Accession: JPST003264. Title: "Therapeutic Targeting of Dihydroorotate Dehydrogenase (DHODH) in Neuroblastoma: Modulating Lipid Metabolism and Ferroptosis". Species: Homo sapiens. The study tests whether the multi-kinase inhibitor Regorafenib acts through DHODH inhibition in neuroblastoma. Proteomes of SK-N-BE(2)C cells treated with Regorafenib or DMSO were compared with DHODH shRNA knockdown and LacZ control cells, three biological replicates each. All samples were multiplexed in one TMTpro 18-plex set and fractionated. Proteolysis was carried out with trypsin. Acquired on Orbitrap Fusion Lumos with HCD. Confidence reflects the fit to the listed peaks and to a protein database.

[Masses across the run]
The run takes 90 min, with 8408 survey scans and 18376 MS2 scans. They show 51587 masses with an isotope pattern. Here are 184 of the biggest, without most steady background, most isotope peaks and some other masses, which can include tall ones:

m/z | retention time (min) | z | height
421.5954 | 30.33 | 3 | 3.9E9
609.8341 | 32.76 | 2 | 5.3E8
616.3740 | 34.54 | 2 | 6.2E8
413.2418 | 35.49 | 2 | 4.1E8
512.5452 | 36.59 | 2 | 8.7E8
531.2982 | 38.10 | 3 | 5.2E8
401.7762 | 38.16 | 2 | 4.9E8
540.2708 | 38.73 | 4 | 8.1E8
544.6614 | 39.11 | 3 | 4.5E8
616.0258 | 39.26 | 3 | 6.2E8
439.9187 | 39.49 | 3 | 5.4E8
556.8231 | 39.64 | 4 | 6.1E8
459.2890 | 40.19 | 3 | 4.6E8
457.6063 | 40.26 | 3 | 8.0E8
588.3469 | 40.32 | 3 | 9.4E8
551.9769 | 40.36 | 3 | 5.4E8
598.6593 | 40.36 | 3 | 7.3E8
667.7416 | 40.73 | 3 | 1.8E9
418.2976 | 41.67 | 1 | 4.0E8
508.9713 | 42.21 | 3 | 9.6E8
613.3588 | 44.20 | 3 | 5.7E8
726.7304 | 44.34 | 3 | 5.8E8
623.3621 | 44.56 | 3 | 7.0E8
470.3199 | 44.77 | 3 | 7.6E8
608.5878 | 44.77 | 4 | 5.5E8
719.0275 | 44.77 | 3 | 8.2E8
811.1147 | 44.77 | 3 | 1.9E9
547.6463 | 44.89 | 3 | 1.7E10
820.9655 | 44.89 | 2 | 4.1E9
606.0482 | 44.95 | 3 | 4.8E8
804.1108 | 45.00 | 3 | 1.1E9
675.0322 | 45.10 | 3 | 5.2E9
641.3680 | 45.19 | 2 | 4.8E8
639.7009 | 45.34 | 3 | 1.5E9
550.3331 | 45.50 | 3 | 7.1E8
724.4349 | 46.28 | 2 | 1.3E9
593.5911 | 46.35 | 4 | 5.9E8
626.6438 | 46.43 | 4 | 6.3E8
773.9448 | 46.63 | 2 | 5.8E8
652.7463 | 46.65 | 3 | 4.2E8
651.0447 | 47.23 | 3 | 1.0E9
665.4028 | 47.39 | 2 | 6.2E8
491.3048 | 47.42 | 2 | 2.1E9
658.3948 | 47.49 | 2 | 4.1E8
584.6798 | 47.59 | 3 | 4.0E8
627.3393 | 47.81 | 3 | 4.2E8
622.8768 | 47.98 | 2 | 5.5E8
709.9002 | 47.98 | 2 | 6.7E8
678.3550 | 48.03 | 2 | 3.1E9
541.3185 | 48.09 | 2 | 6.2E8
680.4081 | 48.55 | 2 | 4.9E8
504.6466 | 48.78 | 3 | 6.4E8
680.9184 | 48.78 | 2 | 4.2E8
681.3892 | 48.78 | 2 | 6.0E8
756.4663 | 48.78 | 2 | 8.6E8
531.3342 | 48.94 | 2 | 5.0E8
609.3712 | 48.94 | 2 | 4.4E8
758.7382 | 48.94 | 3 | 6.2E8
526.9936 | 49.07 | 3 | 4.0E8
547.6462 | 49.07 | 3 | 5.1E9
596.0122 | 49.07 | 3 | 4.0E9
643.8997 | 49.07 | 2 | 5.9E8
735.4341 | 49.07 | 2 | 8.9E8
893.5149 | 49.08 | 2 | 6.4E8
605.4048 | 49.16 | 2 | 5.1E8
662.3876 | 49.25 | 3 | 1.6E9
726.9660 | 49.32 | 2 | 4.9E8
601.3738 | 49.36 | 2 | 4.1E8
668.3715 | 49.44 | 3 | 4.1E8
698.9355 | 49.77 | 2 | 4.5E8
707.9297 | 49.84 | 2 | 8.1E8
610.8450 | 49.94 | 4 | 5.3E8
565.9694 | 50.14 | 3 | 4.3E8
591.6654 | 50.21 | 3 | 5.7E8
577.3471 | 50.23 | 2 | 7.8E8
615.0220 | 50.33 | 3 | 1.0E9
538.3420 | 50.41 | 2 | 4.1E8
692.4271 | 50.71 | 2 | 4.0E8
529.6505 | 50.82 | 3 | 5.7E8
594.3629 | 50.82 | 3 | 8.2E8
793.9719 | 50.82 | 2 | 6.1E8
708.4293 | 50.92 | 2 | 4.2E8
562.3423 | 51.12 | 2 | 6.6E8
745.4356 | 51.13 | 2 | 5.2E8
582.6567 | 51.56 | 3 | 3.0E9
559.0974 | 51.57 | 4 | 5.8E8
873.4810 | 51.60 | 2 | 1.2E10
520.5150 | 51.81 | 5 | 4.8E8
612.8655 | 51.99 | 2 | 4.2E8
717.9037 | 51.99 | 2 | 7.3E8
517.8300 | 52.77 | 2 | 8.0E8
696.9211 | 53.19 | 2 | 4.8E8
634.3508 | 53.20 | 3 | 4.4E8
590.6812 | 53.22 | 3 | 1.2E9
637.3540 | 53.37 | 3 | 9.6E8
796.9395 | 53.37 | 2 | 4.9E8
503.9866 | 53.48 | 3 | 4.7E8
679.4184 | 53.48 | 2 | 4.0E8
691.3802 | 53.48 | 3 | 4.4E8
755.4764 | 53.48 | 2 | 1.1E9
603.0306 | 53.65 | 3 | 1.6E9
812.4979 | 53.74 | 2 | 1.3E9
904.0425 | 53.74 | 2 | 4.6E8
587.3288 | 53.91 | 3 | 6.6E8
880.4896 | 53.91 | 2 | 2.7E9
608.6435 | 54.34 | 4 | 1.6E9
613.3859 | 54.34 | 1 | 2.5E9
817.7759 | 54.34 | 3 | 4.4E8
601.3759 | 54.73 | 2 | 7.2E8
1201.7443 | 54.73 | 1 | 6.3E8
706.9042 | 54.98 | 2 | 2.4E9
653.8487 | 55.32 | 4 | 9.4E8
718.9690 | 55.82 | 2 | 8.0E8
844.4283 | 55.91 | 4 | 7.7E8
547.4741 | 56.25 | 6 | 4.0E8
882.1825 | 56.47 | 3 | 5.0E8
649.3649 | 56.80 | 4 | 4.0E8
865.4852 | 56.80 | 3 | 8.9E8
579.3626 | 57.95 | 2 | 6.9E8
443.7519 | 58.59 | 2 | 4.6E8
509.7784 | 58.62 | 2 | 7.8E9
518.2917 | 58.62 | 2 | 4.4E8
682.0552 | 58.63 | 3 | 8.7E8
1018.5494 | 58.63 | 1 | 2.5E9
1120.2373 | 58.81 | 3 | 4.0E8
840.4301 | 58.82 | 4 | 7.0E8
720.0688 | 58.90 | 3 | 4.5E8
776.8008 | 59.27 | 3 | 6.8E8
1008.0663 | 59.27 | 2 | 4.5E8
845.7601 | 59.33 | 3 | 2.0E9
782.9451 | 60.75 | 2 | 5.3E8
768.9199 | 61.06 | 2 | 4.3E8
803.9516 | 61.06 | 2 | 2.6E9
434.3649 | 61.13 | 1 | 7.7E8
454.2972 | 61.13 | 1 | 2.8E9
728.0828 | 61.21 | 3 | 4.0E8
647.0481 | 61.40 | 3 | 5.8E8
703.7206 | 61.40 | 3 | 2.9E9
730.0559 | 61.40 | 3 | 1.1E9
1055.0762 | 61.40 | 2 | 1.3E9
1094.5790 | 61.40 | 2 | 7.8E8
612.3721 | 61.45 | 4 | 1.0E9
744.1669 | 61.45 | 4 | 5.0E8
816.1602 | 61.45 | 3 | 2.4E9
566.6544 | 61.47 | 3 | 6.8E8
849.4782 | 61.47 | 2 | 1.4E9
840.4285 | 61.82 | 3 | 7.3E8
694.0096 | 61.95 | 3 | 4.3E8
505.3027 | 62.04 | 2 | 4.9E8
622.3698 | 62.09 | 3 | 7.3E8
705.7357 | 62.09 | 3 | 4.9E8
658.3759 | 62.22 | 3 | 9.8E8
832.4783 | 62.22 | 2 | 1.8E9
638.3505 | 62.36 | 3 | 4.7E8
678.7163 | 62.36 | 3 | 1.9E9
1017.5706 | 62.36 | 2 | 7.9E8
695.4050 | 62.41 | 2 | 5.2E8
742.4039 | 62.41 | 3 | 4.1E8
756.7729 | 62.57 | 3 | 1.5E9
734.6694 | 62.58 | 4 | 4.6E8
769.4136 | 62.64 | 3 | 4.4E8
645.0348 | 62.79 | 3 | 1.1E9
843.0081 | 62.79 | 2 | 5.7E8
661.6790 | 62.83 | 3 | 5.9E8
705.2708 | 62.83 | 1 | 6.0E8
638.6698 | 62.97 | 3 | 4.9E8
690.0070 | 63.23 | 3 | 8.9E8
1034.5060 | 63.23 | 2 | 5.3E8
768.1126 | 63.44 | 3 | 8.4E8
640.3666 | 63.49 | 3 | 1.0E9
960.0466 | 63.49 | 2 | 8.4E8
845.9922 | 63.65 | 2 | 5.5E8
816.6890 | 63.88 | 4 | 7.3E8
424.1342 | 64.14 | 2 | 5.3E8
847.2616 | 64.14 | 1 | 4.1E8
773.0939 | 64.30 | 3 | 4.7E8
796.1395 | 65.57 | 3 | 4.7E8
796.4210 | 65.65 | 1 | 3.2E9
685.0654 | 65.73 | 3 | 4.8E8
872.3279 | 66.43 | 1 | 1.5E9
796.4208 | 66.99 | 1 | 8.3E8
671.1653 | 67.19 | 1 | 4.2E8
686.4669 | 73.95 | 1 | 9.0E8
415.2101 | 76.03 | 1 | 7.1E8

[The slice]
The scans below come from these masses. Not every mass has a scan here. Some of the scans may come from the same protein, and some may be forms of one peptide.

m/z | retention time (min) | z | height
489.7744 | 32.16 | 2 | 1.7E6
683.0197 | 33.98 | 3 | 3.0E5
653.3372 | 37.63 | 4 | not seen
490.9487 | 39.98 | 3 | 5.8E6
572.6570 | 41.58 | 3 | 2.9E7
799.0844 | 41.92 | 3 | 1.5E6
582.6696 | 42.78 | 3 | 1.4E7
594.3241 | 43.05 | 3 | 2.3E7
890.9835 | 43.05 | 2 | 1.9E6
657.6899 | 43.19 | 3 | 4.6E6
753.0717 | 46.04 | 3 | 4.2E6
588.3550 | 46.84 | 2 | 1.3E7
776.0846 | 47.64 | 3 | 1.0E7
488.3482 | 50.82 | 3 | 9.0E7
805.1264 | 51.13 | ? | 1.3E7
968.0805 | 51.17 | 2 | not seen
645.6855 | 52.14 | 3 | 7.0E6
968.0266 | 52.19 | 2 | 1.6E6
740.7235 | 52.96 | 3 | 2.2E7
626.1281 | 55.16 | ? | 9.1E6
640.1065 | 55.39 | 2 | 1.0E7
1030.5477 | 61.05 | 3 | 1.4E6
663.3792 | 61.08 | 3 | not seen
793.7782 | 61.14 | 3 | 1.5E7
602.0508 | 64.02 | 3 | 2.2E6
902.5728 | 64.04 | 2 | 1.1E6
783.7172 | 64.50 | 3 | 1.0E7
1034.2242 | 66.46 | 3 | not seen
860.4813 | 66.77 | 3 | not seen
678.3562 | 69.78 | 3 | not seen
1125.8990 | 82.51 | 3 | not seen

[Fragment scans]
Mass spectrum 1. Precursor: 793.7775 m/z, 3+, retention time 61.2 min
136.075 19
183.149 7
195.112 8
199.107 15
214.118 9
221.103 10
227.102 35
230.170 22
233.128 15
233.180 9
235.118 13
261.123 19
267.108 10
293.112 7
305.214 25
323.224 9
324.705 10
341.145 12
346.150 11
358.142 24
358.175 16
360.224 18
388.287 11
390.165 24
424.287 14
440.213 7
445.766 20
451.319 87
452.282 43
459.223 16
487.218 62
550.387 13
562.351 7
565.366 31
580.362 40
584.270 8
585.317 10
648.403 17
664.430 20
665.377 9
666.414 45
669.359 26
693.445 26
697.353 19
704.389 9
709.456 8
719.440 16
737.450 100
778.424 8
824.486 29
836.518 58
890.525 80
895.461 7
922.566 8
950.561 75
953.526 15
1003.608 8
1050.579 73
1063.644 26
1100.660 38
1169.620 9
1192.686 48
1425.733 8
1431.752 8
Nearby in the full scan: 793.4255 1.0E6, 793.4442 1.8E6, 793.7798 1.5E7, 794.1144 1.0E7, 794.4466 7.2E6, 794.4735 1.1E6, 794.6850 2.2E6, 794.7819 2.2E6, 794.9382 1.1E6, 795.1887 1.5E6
What it could be: {"[TMTpro]-FLTAVNLEHPEMLEK[TMTpro]": "99%"}
From: Glutathione S-transferase kappa 1 (GSTK1, Q9Y2Q3)
Explained peaks:
- int PE-CO, 199.107
- int VN, 214.118
- int PE, 227.102
- int HP, 235.118
- int EH, 267.108
- tag ion, 305.214
- int PEM, 358.142
- a1, 424.287
- y1, 451.319
- b1, 452.282
- y2-H2O, 562.351
- b2, 565.366
- y2, 580.362
- y7-H2O²⁺, 585.317
- b3-H2O, 648.403
- b9²⁺, 665.377
- b3, 666.414
- y3, 693.445
- a4, 709.456
- b4-H2O, 719.440
- b4, 737.450
- b11²⁺, 778.424
- y4, 824.486
- b5, 836.518
- a6, 922.566
- b6, 950.561
- y5, 953.526
- y6, 1050.579
- b7, 1063.644
- y7-H2O, 1169.620
- b8, 1192.686

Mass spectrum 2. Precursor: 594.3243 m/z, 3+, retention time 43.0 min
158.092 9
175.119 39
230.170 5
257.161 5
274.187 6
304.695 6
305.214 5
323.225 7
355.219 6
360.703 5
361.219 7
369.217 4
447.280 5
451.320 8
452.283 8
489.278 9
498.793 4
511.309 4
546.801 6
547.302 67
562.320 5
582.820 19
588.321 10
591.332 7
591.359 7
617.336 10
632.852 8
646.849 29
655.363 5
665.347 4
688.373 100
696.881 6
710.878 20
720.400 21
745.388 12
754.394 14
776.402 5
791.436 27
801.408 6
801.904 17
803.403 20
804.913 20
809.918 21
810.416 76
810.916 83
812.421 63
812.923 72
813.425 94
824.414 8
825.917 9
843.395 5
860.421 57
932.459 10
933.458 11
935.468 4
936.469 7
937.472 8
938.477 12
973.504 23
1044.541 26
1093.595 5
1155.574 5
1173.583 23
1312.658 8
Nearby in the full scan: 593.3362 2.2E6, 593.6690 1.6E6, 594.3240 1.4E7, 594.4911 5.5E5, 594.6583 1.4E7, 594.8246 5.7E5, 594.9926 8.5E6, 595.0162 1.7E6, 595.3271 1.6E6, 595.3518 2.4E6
What it could be: {"[TMTpro]-FREALGDAQQSVR": "99%"}
From: DnaJ homolog subfamily C member 7 (DNAJC7, Q99615)
Explained peaks:
- y1-NH3, 158.092
- y1, 175.119
- y2-NH3, 257.161
- y2, 274.187
- b2²⁺, 304.695
- tag ion, 305.214
- b3-NH3²⁺, 360.703
- y3, 361.219
- b3²⁺, 369.217
- b1, 452.283
- y4, 489.278
- b7²⁺, 547.302
- b8²⁺, 582.820
- precursor-H2O³⁺, 588.321
- b2-NH3, 591.359
- y5, 617.336
- b9²⁺, 646.849
- y12²⁺, 665.347
- y6, 688.373
- b10²⁺, 710.878
- b3-NH3, 720.400
- b11-H2O²⁺, 745.388
- b11²⁺, 754.394
- b4-NH3, 791.436
- y7, 803.403
- y8-NH3, 843.395
- y8, 860.421
- y9, 973.504
- y10, 1044.541
- b7, 1093.595
- y11-H2O, 1155.574
- y11, 1173.583
- y12-NH3, 1312.658

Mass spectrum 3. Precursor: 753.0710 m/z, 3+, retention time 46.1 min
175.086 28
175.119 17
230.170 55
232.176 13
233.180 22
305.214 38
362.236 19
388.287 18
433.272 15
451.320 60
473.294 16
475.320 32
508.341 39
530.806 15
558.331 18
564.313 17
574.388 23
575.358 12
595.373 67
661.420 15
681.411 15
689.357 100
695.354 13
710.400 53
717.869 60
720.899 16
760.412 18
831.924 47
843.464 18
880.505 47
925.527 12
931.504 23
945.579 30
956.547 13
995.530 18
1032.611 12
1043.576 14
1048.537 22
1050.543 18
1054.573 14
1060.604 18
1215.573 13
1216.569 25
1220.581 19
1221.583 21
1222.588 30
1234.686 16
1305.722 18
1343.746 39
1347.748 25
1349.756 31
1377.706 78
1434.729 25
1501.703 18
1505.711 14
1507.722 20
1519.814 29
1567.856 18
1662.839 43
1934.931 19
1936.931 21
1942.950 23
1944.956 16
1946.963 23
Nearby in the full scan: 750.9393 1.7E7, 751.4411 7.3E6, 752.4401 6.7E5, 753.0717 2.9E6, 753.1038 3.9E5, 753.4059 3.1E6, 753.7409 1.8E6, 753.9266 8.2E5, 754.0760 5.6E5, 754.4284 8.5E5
What it could be: {"[TMTpro]-NRPTSISW[Oxidation]DGLDSGK[TMTpro]": "90%"}
From: Phosphatidylethanolamine-binding protein 1 (PEBP1, P30086)
Explained peaks:
- tag ion, 305.214
- y1, 451.320
- y2, 508.341
- b7²⁺, 530.806
- b2-NH3, 558.331
- b2, 575.358
- y3, 595.373
- b9²⁺, 689.357
- y4, 710.400
- b10²⁺, 717.869
- b12²⁺, 831.924
- b5-NH3, 843.464
- y6, 880.505
- b6-NH3, 956.547
- y7, 995.530
- a7, 1032.611
- b7-NH3, 1043.576
- b7, 1060.604
- b9, 1377.706
- b10, 1434.729
- b12, 1662.839

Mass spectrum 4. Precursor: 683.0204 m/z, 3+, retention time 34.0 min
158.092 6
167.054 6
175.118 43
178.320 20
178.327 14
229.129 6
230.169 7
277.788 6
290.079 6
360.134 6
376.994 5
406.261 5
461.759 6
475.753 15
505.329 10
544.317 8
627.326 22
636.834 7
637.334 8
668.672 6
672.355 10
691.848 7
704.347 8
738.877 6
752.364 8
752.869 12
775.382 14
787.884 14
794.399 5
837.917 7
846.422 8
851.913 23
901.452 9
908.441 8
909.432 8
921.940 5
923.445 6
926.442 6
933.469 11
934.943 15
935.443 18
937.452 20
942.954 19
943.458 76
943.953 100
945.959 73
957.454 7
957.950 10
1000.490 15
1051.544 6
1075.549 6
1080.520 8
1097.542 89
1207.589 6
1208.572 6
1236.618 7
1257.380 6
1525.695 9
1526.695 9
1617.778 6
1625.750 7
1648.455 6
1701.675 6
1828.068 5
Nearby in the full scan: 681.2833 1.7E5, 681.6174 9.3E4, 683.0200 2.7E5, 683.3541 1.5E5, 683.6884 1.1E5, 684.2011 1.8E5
What it could be: {"[TMTpro]-TVC[Carbamidomethyl]ERPGPAAC[Carbamidomethyl]AQVAR": "99%"}
From: Ubiquitin carboxyl-terminal hydrolase 35 (USP35, Q9P2H5)
Explained peaks:
- y1-NH3, 158.092
- y1, 175.118
- y2-NH3, 229.129
- int C[Carbamidomethyl]E, 290.079
- int C[Carbamidomethyl]AQ, 360.134
- b1, 406.261
- b5²⁺, 475.753
- b2, 505.329
- y5, 544.317
- y12²⁺, 627.326
- b9²⁺, 636.834
- b9²⁺ M+1, 637.334
- b10²⁺, 672.355
- y13²⁺, 691.848
- y6, 704.347
- b11²⁺, 752.364
- b11²⁺ M+1, 752.869
- y7, 775.382
- b12²⁺, 787.884
- b4, 794.399
- y8, 846.422
- b13²⁺, 851.913
- b14²⁺, 901.452
- y9-NH3, 926.442
- b5-NH3, 933.469
- y9, 943.458
- y10, 1000.490
- y11-NH3, 1080.520
- y11, 1097.542
- y12-NH3, 1236.618
- y14-NH3, 1525.695
- y14-NH3 M+1, 1526.695

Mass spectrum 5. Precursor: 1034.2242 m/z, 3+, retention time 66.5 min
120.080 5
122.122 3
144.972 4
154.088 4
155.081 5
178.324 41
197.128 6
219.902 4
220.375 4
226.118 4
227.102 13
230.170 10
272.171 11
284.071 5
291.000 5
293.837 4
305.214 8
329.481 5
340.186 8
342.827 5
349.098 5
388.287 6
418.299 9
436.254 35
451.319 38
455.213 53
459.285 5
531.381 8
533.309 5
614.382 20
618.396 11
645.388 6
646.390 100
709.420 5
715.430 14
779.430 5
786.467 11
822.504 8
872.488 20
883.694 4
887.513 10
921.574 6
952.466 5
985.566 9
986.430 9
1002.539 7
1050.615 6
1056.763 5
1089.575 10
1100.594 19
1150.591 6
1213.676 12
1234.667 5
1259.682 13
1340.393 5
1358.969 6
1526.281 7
What it could be: {"[TMTpro]-MPIPELDLSELEGLGLSDTATYK[TMTpro]": "99%"}
From: Protein AF1q (MLLT11, Q13015)
Explained peaks:
- int PE, 227.102
- tag ion, 305.214
- int IPE, 340.186
- b1, 436.254
- y1, 451.319
- int PELD, 455.213
- b2, 533.309
- y2, 614.382
- a3, 618.396
- b3, 646.390
- y3, 715.430
- y4, 786.467
- b5, 872.488
- y5, 887.513
- b6, 985.566
- y6, 1002.539
- y7, 1089.575
- b7, 1100.594
- b8, 1213.676
- y9, 1259.682

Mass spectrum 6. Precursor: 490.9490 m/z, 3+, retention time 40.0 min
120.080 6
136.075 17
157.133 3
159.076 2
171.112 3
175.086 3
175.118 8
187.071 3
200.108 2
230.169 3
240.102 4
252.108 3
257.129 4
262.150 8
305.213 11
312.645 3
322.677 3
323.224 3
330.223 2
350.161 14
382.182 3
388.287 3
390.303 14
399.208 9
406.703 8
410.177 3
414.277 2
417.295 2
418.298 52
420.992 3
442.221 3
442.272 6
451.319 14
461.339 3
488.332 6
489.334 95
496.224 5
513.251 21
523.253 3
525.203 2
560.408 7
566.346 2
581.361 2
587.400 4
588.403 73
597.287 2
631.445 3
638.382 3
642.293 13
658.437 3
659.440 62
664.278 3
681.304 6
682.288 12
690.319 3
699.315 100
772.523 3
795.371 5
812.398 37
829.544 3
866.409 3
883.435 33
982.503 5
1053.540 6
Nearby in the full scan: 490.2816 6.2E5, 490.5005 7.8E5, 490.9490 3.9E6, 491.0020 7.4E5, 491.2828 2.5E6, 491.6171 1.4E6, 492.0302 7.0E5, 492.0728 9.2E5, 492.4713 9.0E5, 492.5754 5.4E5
What it could be: {"[TMTpro]-IAVALGENHSR": "99%"}
From: Importin-13 (IPO13, O94829)
Explained peaks:
- int GE-CO, 159.076
- int AV, 171.112
- y1, 175.118
- int GE, 187.071
- y3²⁺, 200.108
- int NH, 252.108
- y4²⁺, 257.129
- y2, 262.150
- tag ion, 305.213
- y5-H2O²⁺, 312.645
- y6²⁺, 350.161
- y3-NH3, 382.182
- a1, 390.303
- y3, 399.208
- y7²⁺, 406.703
- b1, 418.298
- y8²⁺, 442.221
- a2, 461.339
- b2, 489.334
- y4-NH3, 496.224
- y4, 513.251
- a3, 560.408
- b3, 588.403
- a4, 631.445
- y5, 642.293
- b4, 659.440
- y6-H2O, 681.304
- y6-NH3, 682.288
- y6, 699.315
- b5, 772.523
- y7-NH3, 795.371
- y7, 812.398
- b6, 829.544
- y8-NH3, 866.409
- y8, 883.435
- y9, 982.503
- y10, 1053.540

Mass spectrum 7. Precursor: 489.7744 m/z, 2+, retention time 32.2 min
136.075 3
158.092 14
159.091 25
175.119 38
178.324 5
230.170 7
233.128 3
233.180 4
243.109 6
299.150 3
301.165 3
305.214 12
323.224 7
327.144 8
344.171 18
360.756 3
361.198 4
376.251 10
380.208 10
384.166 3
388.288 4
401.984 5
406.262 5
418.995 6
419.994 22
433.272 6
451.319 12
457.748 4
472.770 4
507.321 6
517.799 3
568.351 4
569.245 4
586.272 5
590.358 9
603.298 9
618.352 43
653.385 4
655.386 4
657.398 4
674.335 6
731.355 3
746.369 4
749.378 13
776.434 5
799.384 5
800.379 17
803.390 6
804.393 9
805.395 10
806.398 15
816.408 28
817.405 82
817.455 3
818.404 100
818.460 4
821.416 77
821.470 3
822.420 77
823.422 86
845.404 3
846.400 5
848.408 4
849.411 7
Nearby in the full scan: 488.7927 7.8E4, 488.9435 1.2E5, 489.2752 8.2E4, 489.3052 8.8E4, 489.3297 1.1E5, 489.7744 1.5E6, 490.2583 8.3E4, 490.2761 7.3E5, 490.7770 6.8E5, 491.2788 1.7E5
What it could be: {"[TMTpro]-AGGAGWR": "70%"}
Explained peaks:
- y1-NH3, 158.092
- Imm-W, 159.091
- y1, 175.119
- tag ion, 305.214
- y2-NH3, 344.171
- y2, 361.198
- b1, 376.251
- b2, 433.272
- y6-NH3, 586.272
- a5, 590.358
- y6, 603.298
- b5, 618.352

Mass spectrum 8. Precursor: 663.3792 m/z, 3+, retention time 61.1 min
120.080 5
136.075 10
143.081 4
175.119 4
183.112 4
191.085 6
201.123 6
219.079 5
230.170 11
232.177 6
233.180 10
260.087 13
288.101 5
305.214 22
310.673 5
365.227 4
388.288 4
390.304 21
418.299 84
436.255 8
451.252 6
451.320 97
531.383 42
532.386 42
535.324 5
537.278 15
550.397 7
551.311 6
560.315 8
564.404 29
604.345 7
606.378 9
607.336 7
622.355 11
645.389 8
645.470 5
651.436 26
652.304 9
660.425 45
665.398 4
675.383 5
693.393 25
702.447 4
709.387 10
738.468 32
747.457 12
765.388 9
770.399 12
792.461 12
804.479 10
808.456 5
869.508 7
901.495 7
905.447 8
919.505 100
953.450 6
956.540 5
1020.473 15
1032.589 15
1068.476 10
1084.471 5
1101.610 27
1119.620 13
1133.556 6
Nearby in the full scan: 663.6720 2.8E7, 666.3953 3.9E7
What it could be: {"[TMTpro]-LLESGDLSMSSIK[TMTpro]": "99%"}
From: AP-3 complex subunit delta-1 (AP3D1, O14617)
Explained peaks:
- int LS-H2O, 183.112
- int SM-CO, 191.085
- int LS, 201.123
- int SM, 219.079
- int SGD, 260.087
- tag ion, 305.214
- a1, 390.304
- b1, 418.299
- y1, 451.320
- b2, 531.383
- y2, 564.404
- y3, 651.436
- b3, 660.425
- y4, 738.468
- b4, 747.457
- b5, 804.479
- y5, 869.508
- b6-H2O, 901.495
- b6, 919.505
- y6, 956.540
- b7, 1032.589
- b8-H2O, 1101.610
- b8, 1119.620

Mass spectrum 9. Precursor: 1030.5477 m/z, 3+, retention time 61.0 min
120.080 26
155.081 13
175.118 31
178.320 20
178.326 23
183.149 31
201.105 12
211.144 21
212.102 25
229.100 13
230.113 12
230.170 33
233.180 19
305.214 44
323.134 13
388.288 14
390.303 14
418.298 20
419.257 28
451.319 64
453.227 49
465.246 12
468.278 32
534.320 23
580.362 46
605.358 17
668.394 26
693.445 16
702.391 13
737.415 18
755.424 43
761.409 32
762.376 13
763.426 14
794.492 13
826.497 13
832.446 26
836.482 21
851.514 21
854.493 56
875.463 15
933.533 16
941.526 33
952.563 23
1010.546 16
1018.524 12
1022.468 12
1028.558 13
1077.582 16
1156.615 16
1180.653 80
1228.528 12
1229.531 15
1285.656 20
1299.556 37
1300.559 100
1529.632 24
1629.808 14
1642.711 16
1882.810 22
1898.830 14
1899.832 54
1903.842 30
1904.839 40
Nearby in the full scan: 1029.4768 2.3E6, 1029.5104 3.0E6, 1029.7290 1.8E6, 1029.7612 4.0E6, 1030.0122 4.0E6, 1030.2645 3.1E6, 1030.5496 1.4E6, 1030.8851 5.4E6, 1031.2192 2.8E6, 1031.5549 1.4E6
What it could be: {"[TMTpro]-YLSSVSSQETQGGPLAPMTGTIEK[TMTpro]": "99%"}
From: Methylcrotonoyl-CoA carboxylase subunit alpha, mitochondrial (MCCC1, Q96RQ3)
Explained peaks:
- int GGP, 212.102
- tag ion, 305.214
- y1, 451.319
- b1, 468.278
- y2, 580.362
- b3, 668.394
- y3, 693.445
- b4-H2O, 737.415
- b4, 755.424
- y4, 794.492
- a5, 826.497
- b5-H2O, 836.482
- y5, 851.514
- b5, 854.493
- b6, 941.526
- y6, 952.563
- b7-H2O, 1010.546
- b7, 1028.558
- b8, 1156.615
- y8, 1180.653
- b9, 1285.656

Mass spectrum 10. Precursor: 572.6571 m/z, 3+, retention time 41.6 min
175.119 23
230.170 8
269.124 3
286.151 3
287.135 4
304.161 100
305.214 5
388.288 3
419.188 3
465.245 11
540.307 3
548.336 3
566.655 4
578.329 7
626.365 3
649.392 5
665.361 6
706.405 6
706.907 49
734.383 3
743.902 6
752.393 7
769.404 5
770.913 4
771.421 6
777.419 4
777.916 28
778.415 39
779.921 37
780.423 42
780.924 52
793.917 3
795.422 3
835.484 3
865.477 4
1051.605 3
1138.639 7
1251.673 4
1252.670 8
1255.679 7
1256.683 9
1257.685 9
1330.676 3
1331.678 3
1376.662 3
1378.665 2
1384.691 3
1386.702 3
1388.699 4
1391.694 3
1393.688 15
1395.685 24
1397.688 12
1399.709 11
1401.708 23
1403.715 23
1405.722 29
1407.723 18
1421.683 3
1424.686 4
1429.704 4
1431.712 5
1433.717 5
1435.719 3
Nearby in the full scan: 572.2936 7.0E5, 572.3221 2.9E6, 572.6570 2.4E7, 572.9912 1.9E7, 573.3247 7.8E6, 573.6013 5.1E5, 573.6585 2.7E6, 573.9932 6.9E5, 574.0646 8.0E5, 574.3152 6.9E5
What it could be: {"[TMTpro]-C[Carbamidomethyl]LSSLK[TMTpro]DER": "99%"}
From: 6-phosphogluconate dehydrogenase, decarboxylating (PGD, P52209)
Explained peaks:
- y1, 175.119
- y2-H2O, 286.151
- y2-NH3, 287.135
- y2, 304.161
- tag ion, 305.214
- y3, 419.188
- b1, 465.245
- precursor-H2O³⁺, 566.655
- b2, 578.329
- y8²⁺, 626.365
- b6²⁺, 649.392
- b3, 665.361
- b7²⁺, 706.907
- b4-H2O, 734.383
- b4, 752.393
- b8²⁺, 771.421
- b5, 865.477
- y6, 1051.605
- y7, 1138.639

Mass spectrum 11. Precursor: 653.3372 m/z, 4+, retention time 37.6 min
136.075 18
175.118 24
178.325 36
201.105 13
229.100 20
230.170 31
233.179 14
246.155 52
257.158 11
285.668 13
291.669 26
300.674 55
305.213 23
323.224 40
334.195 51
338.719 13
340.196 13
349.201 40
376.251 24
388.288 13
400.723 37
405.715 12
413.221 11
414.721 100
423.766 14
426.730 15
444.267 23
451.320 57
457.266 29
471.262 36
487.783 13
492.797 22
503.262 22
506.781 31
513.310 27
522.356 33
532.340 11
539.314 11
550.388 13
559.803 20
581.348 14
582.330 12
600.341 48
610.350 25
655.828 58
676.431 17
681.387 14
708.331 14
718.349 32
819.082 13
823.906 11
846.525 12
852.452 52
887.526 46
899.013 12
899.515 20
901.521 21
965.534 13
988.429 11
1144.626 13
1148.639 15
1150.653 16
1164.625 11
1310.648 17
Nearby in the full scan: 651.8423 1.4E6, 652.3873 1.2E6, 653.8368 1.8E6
What it could be: {"[TMTpro]-AHSPMIAVGSDDSSPNAM[Oxidation]AK[TMTpro]": "90%"}
From: Nucleoporin SEH1 (SEH1L, Q96EE3)
Explained peaks:
- b2²⁺, 257.158
- b3-H2O²⁺, 291.669
- b3²⁺, 300.674
- tag ion, 305.213
- b4-H2O²⁺, 340.196
- b4²⁺, 349.201
- b1, 376.251
- b5-H2O²⁺, 405.715
- int PMIA, 413.221
- b5²⁺, 414.721
- y1, 451.320
- b6²⁺, 471.262
- b7²⁺, 506.781
- b2, 513.310
- y2, 522.356
- b3-H2O, 582.330
- b3, 600.341
- y4-CH4SO, 676.431
- y6-CH4SO, 887.526

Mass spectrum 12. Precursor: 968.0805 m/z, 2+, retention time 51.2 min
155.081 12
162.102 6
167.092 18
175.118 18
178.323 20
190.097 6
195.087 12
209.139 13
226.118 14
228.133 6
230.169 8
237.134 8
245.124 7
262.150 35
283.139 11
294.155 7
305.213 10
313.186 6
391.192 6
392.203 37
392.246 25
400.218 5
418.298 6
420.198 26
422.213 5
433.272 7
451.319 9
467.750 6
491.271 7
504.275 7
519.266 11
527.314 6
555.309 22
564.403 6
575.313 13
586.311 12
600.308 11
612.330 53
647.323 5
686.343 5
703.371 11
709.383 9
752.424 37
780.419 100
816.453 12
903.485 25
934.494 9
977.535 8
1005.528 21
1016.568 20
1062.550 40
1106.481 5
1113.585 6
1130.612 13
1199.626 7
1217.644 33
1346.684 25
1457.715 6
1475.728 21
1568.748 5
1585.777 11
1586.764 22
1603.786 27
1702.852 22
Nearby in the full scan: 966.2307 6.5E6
What it could be: {"[TMTpro]-QVENQLQVQLK[TMTpro]": "90%"}
From: RING finger protein 214 (RNF214, Q8ND24)
Explained peaks:
- tag ion, 305.213
- b1, 433.272
- y1, 451.319
- y2, 564.403
- b5, 903.485
- b6, 1016.568
Further peaks fit a co-eluting peptide: [TMTpro]-SYGPAPGAGHVQEESNLSLQALESR/3 at m/z 967.83, with y1 175.118, y2 262.150, y3 391.192, y4 504.275, b2 555.309, y5 575.313, b3 612.330, y6 703.371, b4 709.383, b5 780.419, y7 816.453, b7 934.494, b8 1005.528, b9 1062.550, y10 1130.612, y11 1217.644, y12 1346.684, y13 1475.728, y14 1603.786, y15 1702.852

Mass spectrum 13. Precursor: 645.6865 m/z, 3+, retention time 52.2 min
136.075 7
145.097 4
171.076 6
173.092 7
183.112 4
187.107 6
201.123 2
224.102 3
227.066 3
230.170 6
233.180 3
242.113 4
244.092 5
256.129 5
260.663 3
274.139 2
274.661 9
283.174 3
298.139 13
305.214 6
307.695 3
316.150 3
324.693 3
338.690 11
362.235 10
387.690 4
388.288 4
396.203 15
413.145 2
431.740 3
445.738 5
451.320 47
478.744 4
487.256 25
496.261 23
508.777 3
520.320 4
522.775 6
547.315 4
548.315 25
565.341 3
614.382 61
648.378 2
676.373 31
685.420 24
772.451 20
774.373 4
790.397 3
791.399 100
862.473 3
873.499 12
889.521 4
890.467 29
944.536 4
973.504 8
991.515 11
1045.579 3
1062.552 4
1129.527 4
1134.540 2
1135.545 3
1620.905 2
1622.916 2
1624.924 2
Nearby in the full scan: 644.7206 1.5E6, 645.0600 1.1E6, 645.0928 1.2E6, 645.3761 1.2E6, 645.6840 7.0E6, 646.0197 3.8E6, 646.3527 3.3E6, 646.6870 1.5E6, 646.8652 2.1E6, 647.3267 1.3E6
What it could be: {"[TMTpro]-GWQDVTATSAYK[TMTpro]": "99%"}
From: Tumor protein D52 (TPD52, P55327)
Explained peaks:
- Imm-Y, 136.075
- int TA-CO, 145.097
- int TA, 173.092
- int VT-H2O, 183.112
- int VT, 201.123
- int QD, 244.092
- int TAT-H2O, 256.129
- int TAT, 274.139
- int DVT-H2O, 298.139
- tag ion, 305.214
- y2²⁺, 307.695
- int DVT, 316.150
- b1, 362.235
- y1, 451.320
- a2, 520.320
- b2, 548.315
- y2, 614.382
- a3, 648.378
- b3, 676.373
- y3, 685.420
- y4, 772.451
- b4-NH3, 774.373
- b4, 791.399
- a5, 862.473
- y5, 873.499
- b5, 890.467
- y6, 944.536
- b6-H2O, 973.504
- b6, 991.515
- y7, 1045.579
- b7, 1062.552

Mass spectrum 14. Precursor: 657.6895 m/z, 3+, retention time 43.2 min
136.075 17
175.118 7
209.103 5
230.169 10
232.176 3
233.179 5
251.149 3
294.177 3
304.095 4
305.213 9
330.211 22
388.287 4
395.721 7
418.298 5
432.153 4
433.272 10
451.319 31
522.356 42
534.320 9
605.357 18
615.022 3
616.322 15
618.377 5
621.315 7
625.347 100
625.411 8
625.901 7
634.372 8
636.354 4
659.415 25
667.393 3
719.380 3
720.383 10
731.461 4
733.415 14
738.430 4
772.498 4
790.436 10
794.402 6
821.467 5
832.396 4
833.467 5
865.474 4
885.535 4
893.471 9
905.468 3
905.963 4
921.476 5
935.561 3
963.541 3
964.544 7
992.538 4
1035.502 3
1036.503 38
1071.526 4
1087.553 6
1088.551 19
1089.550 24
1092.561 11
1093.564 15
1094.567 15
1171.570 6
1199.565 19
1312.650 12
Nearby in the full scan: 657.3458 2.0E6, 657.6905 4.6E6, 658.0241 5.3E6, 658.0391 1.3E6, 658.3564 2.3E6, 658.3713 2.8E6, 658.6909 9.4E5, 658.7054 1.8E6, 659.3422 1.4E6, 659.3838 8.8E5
What it could be: {"[TMTpro]-QTAQGMDYLHAK[TMTpro]": "99%"}
From: Serine/threonine-protein kinase A-Raf (ARAF, P10398) (or a close relative)
Explained peaks:
- Imm-Y, 136.075
- int HA, 209.103
- int LH, 251.149
- int GMD, 304.095
- tag ion, 305.213
- y3²⁺, 330.211
- int QGMD, 432.153
- b1, 433.272
- y1, 451.319
- y2, 522.356
- b2, 534.320
- b3, 605.357
- y3, 659.415
- y10²⁺, 719.380
- b4, 733.415
- y4, 772.498
- b5, 790.436
- b6, 921.476
- y5, 935.561
- b7, 1036.503
- a8, 1171.570
- b8, 1199.565
- b9, 1312.650

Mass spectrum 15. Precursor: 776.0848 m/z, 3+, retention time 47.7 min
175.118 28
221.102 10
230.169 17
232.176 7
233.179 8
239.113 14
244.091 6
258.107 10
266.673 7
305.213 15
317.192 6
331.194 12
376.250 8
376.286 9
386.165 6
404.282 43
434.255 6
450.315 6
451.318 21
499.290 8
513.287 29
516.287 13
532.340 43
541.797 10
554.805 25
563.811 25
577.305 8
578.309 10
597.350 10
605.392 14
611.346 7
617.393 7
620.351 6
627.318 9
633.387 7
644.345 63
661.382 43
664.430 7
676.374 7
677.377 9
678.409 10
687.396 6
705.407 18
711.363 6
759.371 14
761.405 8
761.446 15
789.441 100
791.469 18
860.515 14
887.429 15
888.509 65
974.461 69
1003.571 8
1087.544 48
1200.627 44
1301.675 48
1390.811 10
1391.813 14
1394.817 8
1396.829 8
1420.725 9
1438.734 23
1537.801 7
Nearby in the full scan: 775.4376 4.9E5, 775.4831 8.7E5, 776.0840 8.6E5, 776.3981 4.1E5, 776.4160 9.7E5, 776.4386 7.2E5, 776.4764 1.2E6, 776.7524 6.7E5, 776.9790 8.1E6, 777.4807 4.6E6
What it could be: {"[TMTpro]-VQEQVHTLLSQDQAQAAR": "99%"}
From: Cytoskeleton-associated protein 4 (CKAP4, Q07065)
Explained peaks:
- y1, 175.118
- int HT-H2O, 221.102
- int HT, 239.113
- int QD, 244.091
- int QE, 258.107
- tag ion, 305.213
- y3, 317.192
- a1, 376.286
- int QEQ, 386.165
- b1, 404.282
- b6²⁺, 513.287
- y5, 516.287
- b2, 532.340
- b7-H2O²⁺, 554.805
- b7²⁺, 563.811
- b8-H2O²⁺, 611.346
- b8²⁺, 620.351
- y6-NH3, 627.318
- a3, 633.387
- y6, 644.345
- b3, 661.382
- y13-NH3²⁺, 711.363
- y7, 759.371
- a4, 761.446
- b4, 789.441
- a5, 860.515
- y8, 887.429
- b5, 888.509
- y9, 974.461
- y10, 1087.544
- y11, 1200.627
- y12, 1301.675
- y13-H2O, 1420.725
- y13, 1438.734
- y14, 1537.801
Further peaks fit a co-eluting peptide: [TMTpro]-SGEVLVNVK[TMTpro]/2 at m/z 776.98, with y1 451.318, b3 578.309, y3 664.430, b4 677.377, b7 1003.571

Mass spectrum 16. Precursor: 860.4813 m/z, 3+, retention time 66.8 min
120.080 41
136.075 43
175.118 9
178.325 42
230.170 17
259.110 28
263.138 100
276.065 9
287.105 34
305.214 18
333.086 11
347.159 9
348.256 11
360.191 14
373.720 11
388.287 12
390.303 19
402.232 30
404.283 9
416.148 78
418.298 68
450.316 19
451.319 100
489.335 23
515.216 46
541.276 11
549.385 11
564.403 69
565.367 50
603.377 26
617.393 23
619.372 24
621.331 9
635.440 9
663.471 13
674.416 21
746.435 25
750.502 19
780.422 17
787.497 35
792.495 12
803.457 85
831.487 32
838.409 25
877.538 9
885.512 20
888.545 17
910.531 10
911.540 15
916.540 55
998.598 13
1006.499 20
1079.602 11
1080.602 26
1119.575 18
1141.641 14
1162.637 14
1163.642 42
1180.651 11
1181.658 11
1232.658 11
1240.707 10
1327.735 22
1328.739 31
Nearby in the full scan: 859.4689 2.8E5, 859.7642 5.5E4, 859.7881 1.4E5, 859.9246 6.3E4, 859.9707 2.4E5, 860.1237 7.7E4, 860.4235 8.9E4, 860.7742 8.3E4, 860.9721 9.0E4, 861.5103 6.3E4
What it could be: {"[TMTpro]-ALNALC[Carbamidomethyl]DGLIDELNQALK[TMTpro]": "98%"}
From: Enoyl-CoA hydratase, mitochondrial (ECHS1, P30084)
Explained peaks:
- tag ion, 305.214
- int C[Carbamidomethyl]DG, 333.086
- a1, 348.256
- y1, 451.319
- b2, 489.335
- y2, 564.403
- b3, 603.377
- y3, 635.440
- b4, 674.416
- b5, 787.497
- y5, 877.538
- b8, 1119.575
- b9, 1232.658
- b10-H2O, 1327.735
- b10-H2O M+1, 1328.739

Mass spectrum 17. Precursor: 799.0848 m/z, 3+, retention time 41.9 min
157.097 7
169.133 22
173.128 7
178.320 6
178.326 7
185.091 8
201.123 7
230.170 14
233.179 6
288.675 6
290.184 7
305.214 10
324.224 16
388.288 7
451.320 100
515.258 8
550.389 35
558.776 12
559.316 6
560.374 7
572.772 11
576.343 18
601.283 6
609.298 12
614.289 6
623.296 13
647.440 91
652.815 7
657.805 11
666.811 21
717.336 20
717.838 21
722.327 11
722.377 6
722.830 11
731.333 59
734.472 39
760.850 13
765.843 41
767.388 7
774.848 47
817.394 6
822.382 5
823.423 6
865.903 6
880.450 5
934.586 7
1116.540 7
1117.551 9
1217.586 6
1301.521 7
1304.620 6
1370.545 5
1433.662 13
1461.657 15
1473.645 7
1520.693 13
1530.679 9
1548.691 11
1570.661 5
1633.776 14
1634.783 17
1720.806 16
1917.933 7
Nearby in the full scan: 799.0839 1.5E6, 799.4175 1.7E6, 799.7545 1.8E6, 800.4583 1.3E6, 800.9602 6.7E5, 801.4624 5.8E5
What it could be: {"[TMTpro]-RDYTGC[Carbamidomethyl]STSESLSPVK[TMTpro]": "99%"}
From: Myelin protein zero-like protein 1 (MPZL1, O95297)
Explained peaks:
- int SP-CO, 157.097
- int SL-CO, 173.128
- int SP, 185.091
- int SL, 201.123
- b2²⁺, 288.675
- tag ion, 305.214
- y3²⁺, 324.224
- y1, 451.320
- y2, 550.389
- b2-NH3, 559.316
- b7²⁺, 572.772
- b2, 576.343
- b8-H2O²⁺, 614.289
- b8²⁺, 623.296
- y3, 647.440
- b9-H2O²⁺, 657.805
- b9²⁺, 666.811
- b10-H2O²⁺, 722.327
- b3-NH3, 722.377
- b10-H2O²⁺ M+1, 722.830
- b10²⁺, 731.333
- y4, 734.472
- b11-H2O²⁺, 765.843
- b11²⁺, 774.848
- b12-H2O²⁺, 822.382
- b4-NH3, 823.423
- b13-H2O²⁺, 865.903
- b5-NH3, 880.450
- y6, 934.586
- a10, 1433.662
- b10, 1461.657
- a11, 1520.693
- b11-H2O, 1530.679
- b11, 1548.691

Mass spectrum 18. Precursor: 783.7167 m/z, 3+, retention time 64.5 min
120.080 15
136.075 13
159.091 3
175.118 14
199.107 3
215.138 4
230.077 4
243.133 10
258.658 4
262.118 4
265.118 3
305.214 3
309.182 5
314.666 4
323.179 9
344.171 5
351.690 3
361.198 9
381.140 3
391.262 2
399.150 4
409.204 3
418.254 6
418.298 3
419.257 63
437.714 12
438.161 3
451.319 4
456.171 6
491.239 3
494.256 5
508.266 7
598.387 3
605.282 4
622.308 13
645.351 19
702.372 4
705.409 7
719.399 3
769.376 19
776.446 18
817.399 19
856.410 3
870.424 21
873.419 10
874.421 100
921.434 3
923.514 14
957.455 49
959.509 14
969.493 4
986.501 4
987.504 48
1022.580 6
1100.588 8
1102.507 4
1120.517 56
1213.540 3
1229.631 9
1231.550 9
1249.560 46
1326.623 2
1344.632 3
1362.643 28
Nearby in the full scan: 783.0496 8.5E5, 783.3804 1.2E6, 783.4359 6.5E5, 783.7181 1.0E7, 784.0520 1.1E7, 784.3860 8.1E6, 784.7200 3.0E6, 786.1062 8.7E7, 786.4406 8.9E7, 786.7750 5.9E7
What it could be: {"[TMTpro]-NPEGDGLLEYSTFNFWR": "99%"}
From: Protein AF1q (MLLT11, Q13015)
Explained peaks:
- Imm-F, 120.080
- Imm-Y, 136.075
- Imm-W, 159.091
- y1, 175.118
- int LE-CO, 215.138
- int GDG, 230.077
- int LE, 243.133
- int FN, 262.118
- tag ion, 305.214
- y2-NH3, 344.171
- y2, 361.198
- a1, 391.262
- int PEGD, 399.150
- b1, 419.257
- int PEGDG, 456.171
- y3-NH3, 491.239
- y3, 508.266
- y4-NH3, 605.282
- y4, 622.308
- b3, 645.351
- b4, 702.372
- y5, 769.376
- b5, 817.399
- b6-H2O, 856.410
- y6, 870.424
- b6, 874.421
- y7, 957.455
- a7, 959.509
- b7-H2O, 969.493
- b7, 987.504
- b8, 1100.588
- y8-H2O, 1102.507
- y8, 1120.517
- b9, 1229.631
- y9-H2O, 1231.550
- y9, 1249.560
- y10-H2O, 1344.632
- y10, 1362.643

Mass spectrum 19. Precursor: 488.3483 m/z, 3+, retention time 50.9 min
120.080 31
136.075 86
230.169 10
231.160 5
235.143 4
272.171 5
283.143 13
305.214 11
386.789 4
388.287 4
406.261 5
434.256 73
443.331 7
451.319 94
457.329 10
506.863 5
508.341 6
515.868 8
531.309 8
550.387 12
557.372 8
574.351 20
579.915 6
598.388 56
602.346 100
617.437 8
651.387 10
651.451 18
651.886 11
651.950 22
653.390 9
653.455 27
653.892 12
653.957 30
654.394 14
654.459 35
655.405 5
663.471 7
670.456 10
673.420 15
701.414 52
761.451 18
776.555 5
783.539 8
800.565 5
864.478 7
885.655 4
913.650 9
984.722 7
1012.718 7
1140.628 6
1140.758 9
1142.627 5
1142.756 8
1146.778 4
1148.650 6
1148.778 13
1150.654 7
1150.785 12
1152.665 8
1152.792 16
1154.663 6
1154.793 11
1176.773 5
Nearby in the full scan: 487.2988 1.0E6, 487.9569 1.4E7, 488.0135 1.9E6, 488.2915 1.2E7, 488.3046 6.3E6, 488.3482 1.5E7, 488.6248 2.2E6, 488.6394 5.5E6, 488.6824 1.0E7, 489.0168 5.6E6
What it could be: {"[TMTpro]-RIILLVK[TMTpro]": "95%"}
From: 6-phosphogluconate dehydrogenase, decarboxylating (PGD, P52209)
Explained peaks:
- b1²⁺, 231.160
- tag ion, 305.214
- y1, 451.319
- b5²⁺, 457.329
- b6²⁺, 506.863
- y2, 550.387
- b2-NH3, 557.372
- y3, 663.471
- b3-NH3, 670.456
- y4, 776.555
- b4-NH3, 783.539
- b4, 800.565
- a5, 885.655
- b5, 913.650
- a6, 984.722
- b6, 1012.718

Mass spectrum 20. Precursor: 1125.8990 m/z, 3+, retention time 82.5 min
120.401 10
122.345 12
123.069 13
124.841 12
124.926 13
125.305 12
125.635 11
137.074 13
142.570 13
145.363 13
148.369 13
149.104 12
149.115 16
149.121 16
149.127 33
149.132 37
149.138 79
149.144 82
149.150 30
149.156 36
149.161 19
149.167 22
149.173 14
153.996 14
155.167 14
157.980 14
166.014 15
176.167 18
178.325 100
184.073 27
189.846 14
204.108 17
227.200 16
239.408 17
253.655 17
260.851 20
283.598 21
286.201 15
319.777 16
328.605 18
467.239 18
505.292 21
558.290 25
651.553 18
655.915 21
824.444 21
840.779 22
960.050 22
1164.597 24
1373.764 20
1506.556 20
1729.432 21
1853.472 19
What it could be: not identified

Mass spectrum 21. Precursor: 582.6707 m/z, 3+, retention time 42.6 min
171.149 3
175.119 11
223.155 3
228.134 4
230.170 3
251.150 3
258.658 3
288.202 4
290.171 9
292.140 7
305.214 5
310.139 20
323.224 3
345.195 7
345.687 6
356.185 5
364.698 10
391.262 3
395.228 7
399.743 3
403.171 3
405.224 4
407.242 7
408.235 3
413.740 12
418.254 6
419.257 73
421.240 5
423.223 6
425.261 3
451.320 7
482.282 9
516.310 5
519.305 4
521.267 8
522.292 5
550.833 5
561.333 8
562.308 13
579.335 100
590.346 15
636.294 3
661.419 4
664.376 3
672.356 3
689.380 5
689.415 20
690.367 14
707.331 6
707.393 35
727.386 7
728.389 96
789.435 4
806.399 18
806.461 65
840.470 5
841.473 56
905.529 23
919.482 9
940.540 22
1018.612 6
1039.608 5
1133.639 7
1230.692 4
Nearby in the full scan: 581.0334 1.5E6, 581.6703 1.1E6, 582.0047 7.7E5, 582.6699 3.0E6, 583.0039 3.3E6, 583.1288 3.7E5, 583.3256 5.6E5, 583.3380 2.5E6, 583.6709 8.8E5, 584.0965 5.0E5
What it could be: {"[TMTpro]-NPPDIVVQPGHIR": "99%"}
From: Myelin protein zero-like protein 1 (MPZL1, O95297)
Explained peaks:
- y1, 175.119
- int HI-CO, 223.155
- int VQ, 228.134
- int HI, 251.150
- y2, 288.202
- y5²⁺, 290.171
- int PGH, 292.140
- tag ion, 305.214
- int PPD, 310.139
- y6-NH3²⁺, 345.687
- a1, 391.262
- int PGHI, 405.224
- y3-NH3, 408.235
- b1, 419.257
- int PPDI, 423.223
- y3, 425.261
- y4, 482.282
- b2, 516.310
- int PPDIV, 522.292
- y5-NH3, 562.308
- y5, 579.335
- y12²⁺, 664.376
- y6-NH3, 690.367
- y6, 707.393
- b4, 728.389
- y7-NH3, 789.435
- y7, 806.461
- b5, 841.473
- y8, 905.529
- b6, 940.540
- y9, 1018.612
- b7, 1039.608
- y10, 1133.639
- y11, 1230.692
Further peaks fit a co-eluting peptide: [TMTpro]-GVEVHIVADATSSR/3 at m/z 582.32, with y5 521.267, b3 590.346, y6 636.294, b4 689.415, y7 707.331, y8 806.399, y9 919.482

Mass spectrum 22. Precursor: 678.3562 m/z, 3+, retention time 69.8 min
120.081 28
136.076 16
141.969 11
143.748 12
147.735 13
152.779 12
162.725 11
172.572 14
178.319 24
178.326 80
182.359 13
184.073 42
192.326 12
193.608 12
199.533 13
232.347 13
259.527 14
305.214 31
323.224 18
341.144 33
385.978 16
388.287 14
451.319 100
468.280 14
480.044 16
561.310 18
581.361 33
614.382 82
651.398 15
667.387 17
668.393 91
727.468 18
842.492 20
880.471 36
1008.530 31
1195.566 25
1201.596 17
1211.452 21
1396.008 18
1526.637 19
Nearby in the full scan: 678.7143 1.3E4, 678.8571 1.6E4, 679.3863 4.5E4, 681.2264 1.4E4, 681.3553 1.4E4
What it could be: no confident match

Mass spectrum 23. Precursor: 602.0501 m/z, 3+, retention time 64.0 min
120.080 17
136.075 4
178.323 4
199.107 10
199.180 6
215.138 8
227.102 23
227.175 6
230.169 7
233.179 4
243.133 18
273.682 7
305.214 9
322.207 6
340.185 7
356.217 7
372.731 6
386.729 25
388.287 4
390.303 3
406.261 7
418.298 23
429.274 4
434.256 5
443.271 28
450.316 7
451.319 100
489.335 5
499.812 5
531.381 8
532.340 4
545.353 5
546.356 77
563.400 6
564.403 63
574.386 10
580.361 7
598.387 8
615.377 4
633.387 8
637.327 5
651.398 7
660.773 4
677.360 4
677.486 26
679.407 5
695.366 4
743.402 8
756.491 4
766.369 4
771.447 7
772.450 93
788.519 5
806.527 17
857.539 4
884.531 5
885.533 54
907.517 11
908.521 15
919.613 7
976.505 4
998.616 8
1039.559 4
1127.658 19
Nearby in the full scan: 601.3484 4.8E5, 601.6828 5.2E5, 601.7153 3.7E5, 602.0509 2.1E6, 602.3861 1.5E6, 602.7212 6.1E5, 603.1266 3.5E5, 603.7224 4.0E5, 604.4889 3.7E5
What it could be: {"[TMTpro]-IQPEILELIK[TMTpro]": "99%"}
From: Engulfment and cell motility protein 1 (ELMO1, Q92556) (or a close relative)
Explained peaks:
- int PE-CO, 199.107
- int IL-CO, 199.180
- int EI-CO, 215.138
- int PE, 227.102
- int IL, 227.175
- int EI, 243.133
- tag ion, 305.214
- int PEI, 340.185
- int EIL, 356.217
- a1, 390.303
- b1, 418.298
- y1, 451.319
- b2, 546.356
- y2, 564.403
- y3, 677.486
- b4, 772.450
- y4-H2O, 788.519
- y4, 806.527
- a5, 857.539
- b5, 885.533
- y5, 919.613
- b6, 998.616
- b7, 1127.658

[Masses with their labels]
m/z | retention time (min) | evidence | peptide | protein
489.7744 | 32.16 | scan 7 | [TMTpro]-AGGAGWR (uncertain) | -
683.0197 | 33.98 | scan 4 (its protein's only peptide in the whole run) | [TMTpro]-TVC[Carbamidomethyl]ERPGPAAC[Carbamidomethyl]AQVAR | USP35 (rests on one peptide)
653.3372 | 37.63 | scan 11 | [TMTpro]-AHSPMIAVGSDDSSPNAM[Oxidation]AK[TMTpro] | SEH1L
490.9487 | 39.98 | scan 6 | [TMTpro]-IAVALGENHSR | IPO13
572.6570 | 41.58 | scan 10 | [TMTpro]-C[Carbamidomethyl]LSSLK[TMTpro]DER | PGD
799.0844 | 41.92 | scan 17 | [TMTpro]-RDYTGC[Carbamidomethyl]STSESLSPVK[TMTpro] | MPZL1
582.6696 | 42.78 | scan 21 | [TMTpro]-NPPDIVVQPGHIR | MPZL1
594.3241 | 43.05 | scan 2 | [TMTpro]-FREALGDAQQSVR | DNAJC7
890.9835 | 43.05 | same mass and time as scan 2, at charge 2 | [TMTpro]-FREALGDAQQSVR | DNAJC7
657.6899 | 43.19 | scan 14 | [TMTpro]-QTAQGMDYLHAK[TMTpro] | ARAF (or a close relative)
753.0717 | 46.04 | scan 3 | [TMTpro]-NRPTSISW[Oxidation]DGLDSGK[TMTpro] | PEBP1
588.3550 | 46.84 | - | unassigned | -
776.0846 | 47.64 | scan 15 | [TMTpro]-VQEQVHTLLSQDQAQAAR | CKAP4
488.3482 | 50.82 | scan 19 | [TMTpro]-RIILLVK[TMTpro] | PGD
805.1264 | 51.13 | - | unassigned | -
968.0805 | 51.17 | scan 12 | [TMTpro]-QVENQLQVQLK[TMTpro] | RNF214
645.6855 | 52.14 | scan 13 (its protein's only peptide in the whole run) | [TMTpro]-GWQDVTATSAYK[TMTpro] | TPD52 (rests on one peptide)
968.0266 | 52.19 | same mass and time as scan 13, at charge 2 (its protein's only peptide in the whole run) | [TMTpro]-GWQDVTATSAYK[TMTpro] | TPD52 (rests on one peptide)
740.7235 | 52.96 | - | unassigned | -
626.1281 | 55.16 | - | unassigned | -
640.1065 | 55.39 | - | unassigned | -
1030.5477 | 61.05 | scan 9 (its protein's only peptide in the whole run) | [TMTpro]-YLSSVSSQETQGGPLAPMTGTIEK[TMTpro] | MCCC1 (rests on one peptide)
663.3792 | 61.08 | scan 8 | [TMTpro]-LLESGDLSMSSIK[TMTpro] | AP3D1
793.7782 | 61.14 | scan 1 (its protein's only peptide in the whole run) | [TMTpro]-FLTAVNLEHPEMLEK[TMTpro] | GSTK1 (rests on one peptide)
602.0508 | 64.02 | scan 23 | [TMTpro]-IQPEILELIK[TMTpro] | ELMO1 (or a close relative)
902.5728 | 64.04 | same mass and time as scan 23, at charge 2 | [TMTpro]-IQPEILELIK[TMTpro] | ELMO1 (or a close relative)
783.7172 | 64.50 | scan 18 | [TMTpro]-NPEGDGLLEYSTFNFWR | MLLT11
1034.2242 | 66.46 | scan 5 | [TMTpro]-MPIPELDLSELEGLGLSDTATYK[TMTpro] | MLLT11
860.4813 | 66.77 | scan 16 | [TMTpro]-ALNALC[Carbamidomethyl]DGLIDELNQALK[TMTpro] | ECHS1
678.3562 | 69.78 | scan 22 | unassigned | -
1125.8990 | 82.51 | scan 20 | unassigned | -

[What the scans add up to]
- Scans 5 and 18: 2 peptides of Protein AF1q (MLLT11, Q13015). These scans cover residues 17-39 and 60-76 of its 90 residues.
- Scans 10 and 19: 2 peptides of 6-phosphogluconate dehydrogenase, decarboxylating (PGD, P52209). These scans cover residues 70-76 and 289-297 of its 483 residues.
- Scans 17 and 21: 2 peptides of Myelin protein zero-like protein 1 (MPZL1, O95297). These scans cover residues 139-151 and 198-213 of its 269 residues.